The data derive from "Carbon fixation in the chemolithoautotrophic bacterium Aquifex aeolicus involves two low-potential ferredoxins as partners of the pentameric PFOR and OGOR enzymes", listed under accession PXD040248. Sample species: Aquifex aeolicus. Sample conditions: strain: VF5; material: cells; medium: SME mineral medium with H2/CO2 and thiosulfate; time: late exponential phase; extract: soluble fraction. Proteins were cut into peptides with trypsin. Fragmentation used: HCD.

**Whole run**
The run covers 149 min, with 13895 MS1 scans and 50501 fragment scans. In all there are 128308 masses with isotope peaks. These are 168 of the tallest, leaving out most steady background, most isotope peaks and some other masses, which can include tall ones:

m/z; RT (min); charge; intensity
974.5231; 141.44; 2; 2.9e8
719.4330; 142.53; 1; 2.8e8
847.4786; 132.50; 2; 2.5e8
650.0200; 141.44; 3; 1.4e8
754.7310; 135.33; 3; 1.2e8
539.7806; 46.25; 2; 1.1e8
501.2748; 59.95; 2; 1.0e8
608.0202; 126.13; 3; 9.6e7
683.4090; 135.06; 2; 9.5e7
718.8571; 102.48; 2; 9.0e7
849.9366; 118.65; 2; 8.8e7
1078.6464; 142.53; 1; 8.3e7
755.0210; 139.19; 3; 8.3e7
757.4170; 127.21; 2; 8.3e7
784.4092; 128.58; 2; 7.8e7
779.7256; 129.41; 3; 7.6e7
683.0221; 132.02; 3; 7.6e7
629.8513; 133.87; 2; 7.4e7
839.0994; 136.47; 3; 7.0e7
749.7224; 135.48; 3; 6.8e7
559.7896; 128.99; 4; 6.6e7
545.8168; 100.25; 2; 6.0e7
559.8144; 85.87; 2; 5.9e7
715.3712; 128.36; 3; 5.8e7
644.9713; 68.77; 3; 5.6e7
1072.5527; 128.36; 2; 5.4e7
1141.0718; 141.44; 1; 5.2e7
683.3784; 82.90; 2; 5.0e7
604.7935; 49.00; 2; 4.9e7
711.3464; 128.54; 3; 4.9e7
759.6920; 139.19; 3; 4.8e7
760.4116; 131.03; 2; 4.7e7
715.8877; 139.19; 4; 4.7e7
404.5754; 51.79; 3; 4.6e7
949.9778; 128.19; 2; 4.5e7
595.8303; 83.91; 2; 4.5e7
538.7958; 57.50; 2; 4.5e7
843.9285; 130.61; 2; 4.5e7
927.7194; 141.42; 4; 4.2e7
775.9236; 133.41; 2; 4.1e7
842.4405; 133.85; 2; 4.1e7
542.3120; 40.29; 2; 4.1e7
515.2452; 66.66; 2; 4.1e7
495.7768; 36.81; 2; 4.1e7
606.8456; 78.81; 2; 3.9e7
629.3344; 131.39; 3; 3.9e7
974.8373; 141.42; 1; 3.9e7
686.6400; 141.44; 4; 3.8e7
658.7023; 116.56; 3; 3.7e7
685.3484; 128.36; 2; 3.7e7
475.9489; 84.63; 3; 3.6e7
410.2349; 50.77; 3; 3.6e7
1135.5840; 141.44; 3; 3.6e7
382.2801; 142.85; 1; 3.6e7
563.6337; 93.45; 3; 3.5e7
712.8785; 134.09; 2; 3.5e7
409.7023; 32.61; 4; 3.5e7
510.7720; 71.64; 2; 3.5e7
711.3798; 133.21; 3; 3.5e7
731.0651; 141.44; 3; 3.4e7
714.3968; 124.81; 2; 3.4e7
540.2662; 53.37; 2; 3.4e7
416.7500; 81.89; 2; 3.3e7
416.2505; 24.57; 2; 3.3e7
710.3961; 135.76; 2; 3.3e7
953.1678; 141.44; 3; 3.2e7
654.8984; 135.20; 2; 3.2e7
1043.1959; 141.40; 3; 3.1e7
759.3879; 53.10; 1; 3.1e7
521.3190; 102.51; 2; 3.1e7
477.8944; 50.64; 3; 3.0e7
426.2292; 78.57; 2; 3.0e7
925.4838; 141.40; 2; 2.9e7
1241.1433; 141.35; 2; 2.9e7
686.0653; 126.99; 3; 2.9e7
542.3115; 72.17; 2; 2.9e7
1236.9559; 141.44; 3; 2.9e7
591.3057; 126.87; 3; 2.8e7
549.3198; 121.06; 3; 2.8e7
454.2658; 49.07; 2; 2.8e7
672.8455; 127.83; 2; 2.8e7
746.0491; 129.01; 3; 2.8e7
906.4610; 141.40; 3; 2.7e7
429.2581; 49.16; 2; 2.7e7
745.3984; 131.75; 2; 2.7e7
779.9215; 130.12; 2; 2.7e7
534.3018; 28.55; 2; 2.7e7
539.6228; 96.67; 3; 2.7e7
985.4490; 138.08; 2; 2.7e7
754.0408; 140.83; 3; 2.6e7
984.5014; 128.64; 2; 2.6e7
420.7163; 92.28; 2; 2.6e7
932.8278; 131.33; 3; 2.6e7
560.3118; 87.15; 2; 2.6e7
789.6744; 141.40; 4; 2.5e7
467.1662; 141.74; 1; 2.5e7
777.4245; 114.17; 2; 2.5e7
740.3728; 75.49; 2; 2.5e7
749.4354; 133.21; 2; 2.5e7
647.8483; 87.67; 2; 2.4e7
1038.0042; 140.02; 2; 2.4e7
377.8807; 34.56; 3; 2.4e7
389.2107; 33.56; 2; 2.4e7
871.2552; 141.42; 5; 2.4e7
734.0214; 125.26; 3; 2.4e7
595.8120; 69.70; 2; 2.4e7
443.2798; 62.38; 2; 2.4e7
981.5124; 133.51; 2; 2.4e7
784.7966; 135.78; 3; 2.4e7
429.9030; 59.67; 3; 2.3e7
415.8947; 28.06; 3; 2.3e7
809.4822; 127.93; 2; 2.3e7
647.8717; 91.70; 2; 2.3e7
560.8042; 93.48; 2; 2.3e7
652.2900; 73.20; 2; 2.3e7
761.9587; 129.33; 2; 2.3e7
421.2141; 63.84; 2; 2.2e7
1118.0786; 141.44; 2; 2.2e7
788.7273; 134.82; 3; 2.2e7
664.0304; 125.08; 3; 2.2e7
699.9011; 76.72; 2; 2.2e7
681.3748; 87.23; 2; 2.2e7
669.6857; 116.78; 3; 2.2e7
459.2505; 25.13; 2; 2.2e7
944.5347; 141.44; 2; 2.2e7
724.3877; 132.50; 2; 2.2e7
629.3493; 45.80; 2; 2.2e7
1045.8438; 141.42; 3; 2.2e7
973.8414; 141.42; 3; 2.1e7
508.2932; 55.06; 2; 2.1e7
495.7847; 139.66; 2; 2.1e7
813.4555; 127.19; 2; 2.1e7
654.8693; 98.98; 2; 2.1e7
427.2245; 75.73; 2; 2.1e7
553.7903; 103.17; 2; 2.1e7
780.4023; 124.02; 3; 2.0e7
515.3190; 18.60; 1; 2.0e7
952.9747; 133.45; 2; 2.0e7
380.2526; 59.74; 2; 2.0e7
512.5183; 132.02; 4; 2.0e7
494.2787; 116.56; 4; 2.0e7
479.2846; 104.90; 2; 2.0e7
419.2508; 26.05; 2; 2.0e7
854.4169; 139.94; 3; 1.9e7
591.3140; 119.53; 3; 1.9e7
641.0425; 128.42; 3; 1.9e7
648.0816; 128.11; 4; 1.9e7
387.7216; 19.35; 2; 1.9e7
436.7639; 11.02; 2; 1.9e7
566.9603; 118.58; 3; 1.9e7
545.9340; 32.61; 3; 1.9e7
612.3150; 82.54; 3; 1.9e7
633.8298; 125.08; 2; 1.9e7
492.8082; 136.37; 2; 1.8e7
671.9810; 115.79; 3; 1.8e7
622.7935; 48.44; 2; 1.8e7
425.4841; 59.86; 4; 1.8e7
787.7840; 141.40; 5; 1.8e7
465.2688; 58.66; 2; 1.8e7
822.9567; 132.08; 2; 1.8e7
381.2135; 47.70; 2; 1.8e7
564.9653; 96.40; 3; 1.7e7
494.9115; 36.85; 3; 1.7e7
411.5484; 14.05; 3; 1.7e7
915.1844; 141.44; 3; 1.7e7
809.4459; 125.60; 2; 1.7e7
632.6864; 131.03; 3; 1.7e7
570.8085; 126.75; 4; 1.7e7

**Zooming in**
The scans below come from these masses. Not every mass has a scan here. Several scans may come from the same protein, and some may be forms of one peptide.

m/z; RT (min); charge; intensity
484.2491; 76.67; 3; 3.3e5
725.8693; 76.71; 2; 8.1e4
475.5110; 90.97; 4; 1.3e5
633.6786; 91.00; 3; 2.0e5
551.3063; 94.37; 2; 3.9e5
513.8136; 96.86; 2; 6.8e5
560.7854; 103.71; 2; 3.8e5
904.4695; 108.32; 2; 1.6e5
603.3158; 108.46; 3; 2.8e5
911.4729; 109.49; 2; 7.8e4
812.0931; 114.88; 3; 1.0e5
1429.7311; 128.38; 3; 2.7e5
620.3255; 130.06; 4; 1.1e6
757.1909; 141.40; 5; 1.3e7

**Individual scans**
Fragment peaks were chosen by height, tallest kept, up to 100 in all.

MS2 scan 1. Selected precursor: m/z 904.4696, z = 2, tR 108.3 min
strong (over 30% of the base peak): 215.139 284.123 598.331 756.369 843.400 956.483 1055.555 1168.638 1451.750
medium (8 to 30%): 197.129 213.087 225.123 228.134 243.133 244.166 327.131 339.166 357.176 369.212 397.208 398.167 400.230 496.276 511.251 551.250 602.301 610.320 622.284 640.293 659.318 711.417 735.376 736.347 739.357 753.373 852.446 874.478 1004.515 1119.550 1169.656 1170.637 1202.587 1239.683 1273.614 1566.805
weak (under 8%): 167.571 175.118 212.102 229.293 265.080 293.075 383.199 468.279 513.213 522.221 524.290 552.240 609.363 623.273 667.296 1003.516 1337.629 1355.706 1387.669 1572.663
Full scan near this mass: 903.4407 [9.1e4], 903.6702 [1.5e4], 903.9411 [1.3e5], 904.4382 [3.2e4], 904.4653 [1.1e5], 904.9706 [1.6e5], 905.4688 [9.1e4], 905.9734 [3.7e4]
Candidate peptides:
1. EINPDAIVISPGPC(+57.02)TPK (secure, 99%)
Fragment assignments: 244.166 (y2), 602.301 (y5), 659.318 (y6), 756.369 (y7), 843.400 (y8), 956.483 (y9), 1055.555 (y10), 1168.638 (y11), 1239.683 (y12), 1451.750 (y14), 243.133 (b2), 357.176 (b3), 640.293 (b6), 753.373 (b7), 852.446 (b8), 225.123 (b2-H2O), 339.166 (b3-H2O), 551.250 (b5-H2O), 622.284 (b6-H2O), 623.273 (b6-NH3), 736.347 (b7-NH3), 215.139 (a2), 212.102 (internal-NP), 213.087 (internal-PD), 228.134 (internal-IN), 284.123 (internal-PDA), 327.131 (internal-NPD), 397.208 (internal-PDAI), 398.167 (internal-NPDA), 496.276 (internal-PDAIV), 513.213 (internal-PGPC(+57.02)T), 609.363 (internal-PDAIVI)
Looks chimeric with: ELLNAM(+15.99)DEYIPTPQR [z=2] - 175.118 (y1), 400.230 (y3), 598.331 (y5), 711.417 (y6), 874.478 (y7), 1003.516 (y8)

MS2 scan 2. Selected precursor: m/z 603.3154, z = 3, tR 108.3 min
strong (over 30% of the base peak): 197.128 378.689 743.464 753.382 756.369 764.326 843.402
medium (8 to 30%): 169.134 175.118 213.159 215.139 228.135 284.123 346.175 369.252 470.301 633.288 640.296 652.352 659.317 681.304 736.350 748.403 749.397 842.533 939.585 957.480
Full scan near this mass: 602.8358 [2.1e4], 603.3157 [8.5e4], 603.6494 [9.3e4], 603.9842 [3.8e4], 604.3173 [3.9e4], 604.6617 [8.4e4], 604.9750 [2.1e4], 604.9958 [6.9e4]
Same neutral mass as scan 1, in a different charge state and at about the same time. Recurring here: scan 1's b6, b7, y6, y7 and y8.
Candidate peptides:
1. EINPDAIVISPGPC(+57.02)TPK (probable, 90%)
Fragment assignments: 659.317 (y6), 756.369 (y7), 378.689 (y7^2), 843.402 (y8), 640.296 (b6), 753.382 (b7), 736.350 (b7-NH3), 215.139 (a2), 213.159 (internal-IV), 228.135 (internal-IN), 284.123 (internal-PDA)

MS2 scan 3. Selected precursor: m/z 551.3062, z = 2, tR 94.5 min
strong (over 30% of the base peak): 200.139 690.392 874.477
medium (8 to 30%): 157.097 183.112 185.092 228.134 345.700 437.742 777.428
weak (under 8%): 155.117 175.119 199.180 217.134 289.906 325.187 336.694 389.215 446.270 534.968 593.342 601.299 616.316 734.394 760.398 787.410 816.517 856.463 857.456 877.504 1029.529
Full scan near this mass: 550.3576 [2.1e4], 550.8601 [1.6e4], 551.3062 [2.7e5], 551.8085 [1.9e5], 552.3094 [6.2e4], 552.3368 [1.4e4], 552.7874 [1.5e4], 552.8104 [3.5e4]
Candidate peptides:
1. NLPSPFTAVR (secure, 99%)
Fragment assignments: 175.119 (y1), 446.270 (y4), 593.342 (y5), 690.392 (y6), 345.700 (y6^2), 777.428 (y7), 389.215 (y7^2), 874.477 (y8), 437.742 (y8^2), 228.134 (b2), 325.187 (b3), 336.694 (y6-H2O^2), 760.398 (y7-NH3), 856.463 (y8-H2O), 857.456 (y8-NH3), 200.139 (a2), 157.097 (internal-PS-CO), 185.092 (internal-PS), 601.299 (internal-PSPFTA)

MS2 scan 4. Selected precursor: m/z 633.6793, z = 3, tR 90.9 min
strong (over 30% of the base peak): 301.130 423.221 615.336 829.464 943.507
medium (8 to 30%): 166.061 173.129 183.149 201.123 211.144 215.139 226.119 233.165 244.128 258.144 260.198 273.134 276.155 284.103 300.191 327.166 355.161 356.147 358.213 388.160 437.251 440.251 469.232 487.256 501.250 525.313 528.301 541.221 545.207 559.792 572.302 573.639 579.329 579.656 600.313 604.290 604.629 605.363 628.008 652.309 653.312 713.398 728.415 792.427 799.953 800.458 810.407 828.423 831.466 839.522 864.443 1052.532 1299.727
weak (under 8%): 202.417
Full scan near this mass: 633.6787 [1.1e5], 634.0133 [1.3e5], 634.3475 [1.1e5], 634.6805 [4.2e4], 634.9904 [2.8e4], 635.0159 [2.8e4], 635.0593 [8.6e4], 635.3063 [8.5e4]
Candidate peptides:
1. YHSLVIDKNTLPEELK (secure, 99%)
Fragment assignments: 260.198 (y2), 615.336 (y5), 728.415 (y6), 829.464 (y7), 943.507 (y8), 1299.727 (y11), 799.953 (y14^2), 301.130 (b2), 388.160 (b3), 501.250 (b4), 600.313 (b5), 713.398 (b6), 828.423 (b7), 810.407 (b7-H2O), 273.134 (a2), 628.008 (p-NH3^3), 173.129 (internal-SL-CO), 183.149 (internal-LP-CO), 201.123 (internal-SL), 211.144 (internal-LP), 215.139 (internal-TL), 244.128 (internal-DK), 300.191 (internal-SLV), 356.147 (internal-PEE), 437.251 (internal-HSLV), 469.232 (internal-LPEE), 800.458 (y14^2 13C)

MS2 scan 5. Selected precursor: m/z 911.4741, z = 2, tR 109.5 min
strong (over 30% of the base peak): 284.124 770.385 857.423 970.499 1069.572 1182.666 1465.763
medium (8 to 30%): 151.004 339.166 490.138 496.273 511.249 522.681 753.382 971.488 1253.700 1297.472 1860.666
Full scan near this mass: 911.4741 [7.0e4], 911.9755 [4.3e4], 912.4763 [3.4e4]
Candidate peptides:
1. EINPDAIVISPGPC(+71.04)TPK (outside chance, 35%)
Fragment assignments: 770.385 (y7), 857.423 (y8), 970.499 (y9), 1069.572 (y10), 1182.666 (y11), 1253.700 (y12), 1465.763 (y14), 753.382 (b7), 339.166 (b3-H2O), 284.124 (internal-PDA)

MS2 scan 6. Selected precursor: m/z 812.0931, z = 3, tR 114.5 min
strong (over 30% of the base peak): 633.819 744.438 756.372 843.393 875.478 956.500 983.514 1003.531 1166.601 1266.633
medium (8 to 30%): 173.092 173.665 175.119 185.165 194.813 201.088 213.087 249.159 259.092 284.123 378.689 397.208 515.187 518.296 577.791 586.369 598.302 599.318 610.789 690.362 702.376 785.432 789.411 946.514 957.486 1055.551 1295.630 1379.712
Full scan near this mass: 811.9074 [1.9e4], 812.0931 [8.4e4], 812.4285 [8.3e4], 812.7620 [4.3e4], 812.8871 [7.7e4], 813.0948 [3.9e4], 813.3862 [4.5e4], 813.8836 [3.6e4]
Against scan 1, the neutral mass is about 626.33 Da heavier. Shared peaks include that scan's y7, y8 and y10. Shifted by that mass: scan 1's b3 to 983.514 (b8 here), b6 to 1266.633 (b11 here), b7 to 1379.712 (b12 here).
Candidate peptides:
1. LEEVREINPDAIVISPGPC(+57.02)TPK (probable, 90%)
Fragment assignments: 756.372 (y7), 378.689 (y7^2), 843.393 (y8), 1055.551 (y10), 983.514 (b8), 598.302 (b10^2), 1266.633 (b11), 633.819 (b11^2), 1379.712 (b12), 690.362 (b12^2), 213.087 (internal-PD), 259.092 (internal-EE), 284.123 (internal-PDA), 397.208 (internal-PDAI)
Looks chimeric with: AEEEYGAMSAIAGAVR [z=2] - 175.119 (y1), 201.088 (b2), 586.369 (y6), 744.438 (y8), 875.478 (y9), 946.514 (y10), 1003.531 (y11), 1166.601 (y12)

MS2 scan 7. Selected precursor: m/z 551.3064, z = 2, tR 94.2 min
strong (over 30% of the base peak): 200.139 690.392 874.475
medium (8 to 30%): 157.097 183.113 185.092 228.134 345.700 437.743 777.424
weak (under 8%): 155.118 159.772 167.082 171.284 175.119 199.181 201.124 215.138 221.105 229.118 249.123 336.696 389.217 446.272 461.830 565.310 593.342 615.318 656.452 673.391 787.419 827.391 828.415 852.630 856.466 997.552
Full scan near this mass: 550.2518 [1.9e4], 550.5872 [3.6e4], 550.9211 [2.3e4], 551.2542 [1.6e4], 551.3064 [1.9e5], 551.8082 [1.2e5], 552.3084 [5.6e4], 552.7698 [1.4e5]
The same precursor as scan 3 and at about the same time. Shared peaks include that scan's y4, y5, y6, y6^2, y7, y7^2, y8 and y8^2.
Candidate peptides:
1. NLPSPFTAVR (secure, 99%)
Fragment assignments: 175.119 (y1), 446.272 (y4), 593.342 (y5), 690.392 (y6), 345.700 (y6^2), 777.424 (y7), 389.217 (y7^2), 874.475 (y8), 437.743 (y8^2), 228.134 (b2), 336.696 (y6-H2O^2), 856.466 (y8-H2O), 200.139 (a2), 157.097 (internal-PS-CO), 167.082 (internal-PS-H2O), 185.092 (internal-PS), 249.123 (internal-FT)

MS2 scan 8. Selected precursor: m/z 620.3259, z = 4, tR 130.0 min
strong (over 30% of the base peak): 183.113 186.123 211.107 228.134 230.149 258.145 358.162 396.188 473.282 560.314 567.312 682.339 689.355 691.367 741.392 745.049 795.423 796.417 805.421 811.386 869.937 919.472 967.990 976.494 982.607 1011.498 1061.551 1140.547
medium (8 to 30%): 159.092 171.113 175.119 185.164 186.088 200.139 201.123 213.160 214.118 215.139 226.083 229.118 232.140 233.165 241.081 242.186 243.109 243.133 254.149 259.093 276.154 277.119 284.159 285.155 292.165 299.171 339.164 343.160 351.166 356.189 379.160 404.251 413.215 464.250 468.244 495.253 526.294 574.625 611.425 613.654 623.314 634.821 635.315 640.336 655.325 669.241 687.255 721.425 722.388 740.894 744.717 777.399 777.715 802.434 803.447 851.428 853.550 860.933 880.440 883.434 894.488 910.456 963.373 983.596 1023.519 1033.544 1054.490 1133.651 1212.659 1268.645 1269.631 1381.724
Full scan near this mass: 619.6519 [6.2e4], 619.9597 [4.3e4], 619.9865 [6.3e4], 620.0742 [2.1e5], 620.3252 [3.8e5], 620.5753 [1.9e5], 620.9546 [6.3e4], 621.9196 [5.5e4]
Candidate peptides:
1. LNQGINVEEVLKETVEDYKEK selected as M+1 (secure, 99%)
Fragment assignments: 276.154 (y2), 404.251 (y3), 567.312 (y4), 284.159 (y4^2), 682.339 (y5), 811.386 (y6), 910.456 (y7), 1011.498 (y8), 1140.547 (y9), 1268.645 (y10), 634.821 (y10^2), 1381.724 (y11), 691.367 (y11^2), 740.894 (y12^2), 805.421 (y13^2), 869.937 (y14^2), 919.472 (y15^2), 976.494 (y16^2), 1061.551 (y18^2), 228.134 (b2), 356.189 (b3), 413.215 (b4), 526.294 (b5), 640.336 (b6), 777.715 (b20^3), 258.145 (y2-H2O), 796.417 (y13-H2O^2), 860.933 (y14-H2O^2), 967.990 (y16-NH3^2), 211.107 (b2-NH3), 339.164 (b3-NH3), 396.188 (b4-NH3), 623.314 (b6-NH3), 722.388 (b7-NH3), 851.428 (b8-NH3), 200.139 (a2), 171.113 (internal-GI), 183.113 (internal-TV-H2O), 185.164 (internal-VL-CO), 186.088 (internal-QG), 186.123 (internal-NV-CO), 201.123 (internal-TV), 213.160 (internal-VL), 214.118 (internal-NV), 229.118 (internal-VE), 241.081 (internal-EE-H2O), 242.186 (internal-LK), 243.109 (internal-NQ), 259.093 (internal-EE), 285.155 (internal-GIN), 292.165 (internal-YK), 299.171 (internal-QGI), 343.160 (internal-NVE), 358.162 (internal-VEE), 741.392 (y12^2 13C)

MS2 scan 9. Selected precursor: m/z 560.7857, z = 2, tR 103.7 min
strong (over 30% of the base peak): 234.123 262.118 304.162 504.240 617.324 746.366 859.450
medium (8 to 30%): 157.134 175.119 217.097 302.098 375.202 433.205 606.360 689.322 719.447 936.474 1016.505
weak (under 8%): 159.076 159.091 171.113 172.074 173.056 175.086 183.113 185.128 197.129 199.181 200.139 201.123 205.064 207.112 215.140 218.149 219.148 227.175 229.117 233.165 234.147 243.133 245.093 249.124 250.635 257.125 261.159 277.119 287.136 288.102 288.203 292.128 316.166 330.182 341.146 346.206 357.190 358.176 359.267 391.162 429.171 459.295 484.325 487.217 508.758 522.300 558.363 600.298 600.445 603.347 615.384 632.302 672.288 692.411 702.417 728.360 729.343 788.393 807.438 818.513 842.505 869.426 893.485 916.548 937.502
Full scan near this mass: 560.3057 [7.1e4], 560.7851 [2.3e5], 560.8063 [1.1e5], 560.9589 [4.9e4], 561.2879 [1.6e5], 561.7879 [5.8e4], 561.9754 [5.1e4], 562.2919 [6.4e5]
Candidate peptides:
1. NFLELAEER (secure, 99%)
Fragment assignments: 175.119 (y1), 304.162 (y2), 433.205 (y3), 746.366 (y6), 859.450 (y7), 262.118 (b2), 375.202 (b3), 504.240 (b4), 617.324 (b5), 287.136 (y2-NH3), 728.360 (y6-H2O), 729.343 (y6-NH3), 245.093 (b2-NH3), 357.190 (b3-H2O), 358.176 (b3-NH3), 487.217 (b4-NH3), 600.298 (b5-NH3), 234.123 (a2), 157.134 (internal-LA-CO), 185.128 (internal-LA), 215.140 (internal-LE-CO), 233.165 (internal-FL-CO), 243.133 (internal-LE), 261.159 (internal-FL)

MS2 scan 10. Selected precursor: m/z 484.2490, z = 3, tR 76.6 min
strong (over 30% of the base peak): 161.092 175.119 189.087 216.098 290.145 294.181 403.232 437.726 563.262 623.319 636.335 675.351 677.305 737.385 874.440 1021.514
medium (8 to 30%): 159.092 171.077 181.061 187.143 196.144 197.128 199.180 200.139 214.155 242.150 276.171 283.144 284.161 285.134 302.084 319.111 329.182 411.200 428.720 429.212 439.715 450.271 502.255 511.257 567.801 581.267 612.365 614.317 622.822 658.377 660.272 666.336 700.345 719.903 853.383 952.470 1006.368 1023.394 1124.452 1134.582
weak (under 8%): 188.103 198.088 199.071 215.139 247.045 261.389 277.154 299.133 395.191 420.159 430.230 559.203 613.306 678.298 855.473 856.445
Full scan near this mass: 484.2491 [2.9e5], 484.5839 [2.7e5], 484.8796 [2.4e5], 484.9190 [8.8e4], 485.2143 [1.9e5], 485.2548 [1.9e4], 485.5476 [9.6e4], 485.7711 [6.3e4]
Candidate peptides:
1. TSQIFHTGEGVFK (secure, 99%)
Fragment assignments: 294.181 (y2), 197.128 (y3^2), 450.271 (y4), 636.335 (y6), 737.385 (y7), 874.440 (y8), 437.726 (y8^2), 1021.514 (y9), 511.257 (y9^2), 1134.582 (y10), 567.801 (y10^2), 675.351 (y12^2), 189.087 (b2), 430.230 (b4), 276.171 (y2-H2O), 277.154 (y2-NH3), 428.720 (y8-H2O^2), 429.212 (y8-NH3^2), 502.255 (y9-H2O^2), 622.822 (y11-H2O^2), 623.319 (y11-NH3^2), 666.336 (y12-H2O^2), 171.077 (b2-H2O), 299.133 (b3-H2O), 161.092 (a2), 188.103 (internal-SQ-CO), 198.088 (internal-SQ-H2O), 214.155 (internal-QI-CO), 216.098 (internal-SQ), 242.150 (internal-QI), 285.134 (internal-FH), 329.182 (internal-SQI)

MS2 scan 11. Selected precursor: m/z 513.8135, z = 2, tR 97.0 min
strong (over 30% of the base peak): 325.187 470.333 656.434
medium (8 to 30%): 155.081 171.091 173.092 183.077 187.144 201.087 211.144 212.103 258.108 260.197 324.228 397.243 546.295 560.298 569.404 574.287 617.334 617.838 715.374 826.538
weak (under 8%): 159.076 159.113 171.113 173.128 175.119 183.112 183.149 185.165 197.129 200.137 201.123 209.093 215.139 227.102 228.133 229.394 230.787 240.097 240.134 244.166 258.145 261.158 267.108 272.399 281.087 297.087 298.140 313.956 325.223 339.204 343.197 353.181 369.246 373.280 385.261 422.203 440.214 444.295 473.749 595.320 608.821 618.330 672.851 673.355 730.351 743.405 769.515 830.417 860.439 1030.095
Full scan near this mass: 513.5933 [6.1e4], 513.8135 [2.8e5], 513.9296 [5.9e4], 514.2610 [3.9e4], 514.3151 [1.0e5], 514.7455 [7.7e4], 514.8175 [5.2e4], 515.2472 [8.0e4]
Candidate peptides:
1. EAGISVPLIK (secure, 99%)
Fragment assignments: 260.197 (y2), 373.280 (y3), 470.333 (y4), 569.404 (y5), 656.434 (y6), 769.515 (y7), 385.261 (y7^2), 826.538 (y8), 201.087 (b2), 258.108 (b3), 183.077 (b2-H2O), 240.097 (b3-H2O), 353.181 (b4-H2O), 440.214 (b5-H2O), 173.092 (a2), 171.113 (internal-GI), 173.128 (internal-IS-CO), 183.112 (internal-IS-H2O), 183.149 (internal-PL-CO), 197.129 (internal-VP), 201.123 (internal-IS), 211.144 (internal-PL), 240.134 (internal-GIS-H2O), 258.145 (internal-GIS), 324.228 (internal-PLI), 397.243 (internal-ISVP)

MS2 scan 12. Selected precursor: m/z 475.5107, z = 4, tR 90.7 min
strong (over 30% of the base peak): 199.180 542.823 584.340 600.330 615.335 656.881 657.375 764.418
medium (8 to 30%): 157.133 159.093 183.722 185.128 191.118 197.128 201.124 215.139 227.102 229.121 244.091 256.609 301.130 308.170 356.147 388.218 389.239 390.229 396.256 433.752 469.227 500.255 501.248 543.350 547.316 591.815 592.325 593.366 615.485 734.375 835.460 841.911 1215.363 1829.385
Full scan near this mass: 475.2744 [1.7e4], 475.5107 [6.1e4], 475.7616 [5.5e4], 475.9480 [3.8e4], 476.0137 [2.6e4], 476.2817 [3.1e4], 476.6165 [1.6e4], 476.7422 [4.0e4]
Same neutral mass as scan 4, in a different charge state and at about the same time. The peaks in common include scan 4's b2, b4 and y5.
Candidate peptides:
1. YHSLVIDKNTLPEELK (probable, 90%)
Fragment assignments: 389.239 (y3), 615.335 (y5), 308.170 (y5^2), 301.130 (b2), 501.248 (b4)

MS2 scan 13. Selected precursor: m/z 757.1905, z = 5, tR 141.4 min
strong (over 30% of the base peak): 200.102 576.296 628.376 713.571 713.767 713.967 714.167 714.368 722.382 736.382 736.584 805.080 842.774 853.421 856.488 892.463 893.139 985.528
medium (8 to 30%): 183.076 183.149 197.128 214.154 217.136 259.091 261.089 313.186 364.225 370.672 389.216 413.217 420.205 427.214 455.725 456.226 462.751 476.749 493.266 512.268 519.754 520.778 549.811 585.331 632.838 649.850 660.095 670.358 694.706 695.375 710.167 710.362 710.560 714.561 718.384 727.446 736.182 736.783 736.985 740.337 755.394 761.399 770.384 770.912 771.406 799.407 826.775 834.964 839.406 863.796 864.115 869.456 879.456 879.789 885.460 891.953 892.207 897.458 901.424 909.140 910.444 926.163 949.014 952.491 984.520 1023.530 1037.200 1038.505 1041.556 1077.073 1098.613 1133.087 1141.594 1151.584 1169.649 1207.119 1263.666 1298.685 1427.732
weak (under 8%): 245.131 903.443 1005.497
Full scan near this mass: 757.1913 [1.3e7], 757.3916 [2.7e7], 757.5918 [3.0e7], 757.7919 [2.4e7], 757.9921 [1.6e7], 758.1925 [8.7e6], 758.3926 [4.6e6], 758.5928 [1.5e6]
Candidate peptides: no confident match

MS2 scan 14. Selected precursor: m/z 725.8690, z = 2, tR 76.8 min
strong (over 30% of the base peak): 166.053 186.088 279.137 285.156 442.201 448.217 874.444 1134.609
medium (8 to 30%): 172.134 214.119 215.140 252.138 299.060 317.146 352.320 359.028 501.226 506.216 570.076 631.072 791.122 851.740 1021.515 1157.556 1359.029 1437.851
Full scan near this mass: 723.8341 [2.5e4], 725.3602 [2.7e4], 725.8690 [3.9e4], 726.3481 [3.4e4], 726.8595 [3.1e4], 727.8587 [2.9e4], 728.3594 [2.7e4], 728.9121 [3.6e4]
Candidate peptides:
1. TSQIFHTGEGVFK (probable, 90%)
Fragment assignments: 874.444 (y8), 1021.515 (y9), 1134.609 (y10), 317.146 (b3), 1157.556 (b11)

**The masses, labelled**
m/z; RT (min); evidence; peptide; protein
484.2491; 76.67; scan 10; TSQIFHTGEGVFK; trpG
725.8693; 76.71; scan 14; TSQIFHTGEGVFK; trpG
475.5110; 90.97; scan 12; YHSLVIDKNTLPEELK; trpG
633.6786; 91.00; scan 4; YHSLVIDKNTLPEELK; trpG
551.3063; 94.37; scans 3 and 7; NLPSPFTAVR; trpG
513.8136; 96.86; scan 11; EAGISVPLIK; trpG
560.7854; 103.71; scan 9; NFLELAEER; trpG
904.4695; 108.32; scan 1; EINPDAIVISPGPC(+57.02)TPK; trpG
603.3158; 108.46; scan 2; EINPDAIVISPGPC(+57.02)TPK; trpG
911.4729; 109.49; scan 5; EINPDAIVISPGPC(+71.04)TPK (only a guess); trpG, if the peptide is right
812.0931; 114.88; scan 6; LEEVREINPDAIVISPGPC(+57.02)TPK; trpG
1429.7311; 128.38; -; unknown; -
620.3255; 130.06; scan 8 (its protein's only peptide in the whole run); LNQGINVEEVLKETVEDYKEK selected as M+1; aq_1072 (rests on one peptide)
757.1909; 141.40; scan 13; unknown; -

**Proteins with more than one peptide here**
- Scans 1, 2, 3, 4, 6, 7, 9, 10, 11, 12 and 14: 7 peptides of Anthranilate synthase component II (trpG, O66825). These scans cover residues 37-68, 105-143 and 184-192 of its 197 residues. Scan 5 may belong here too.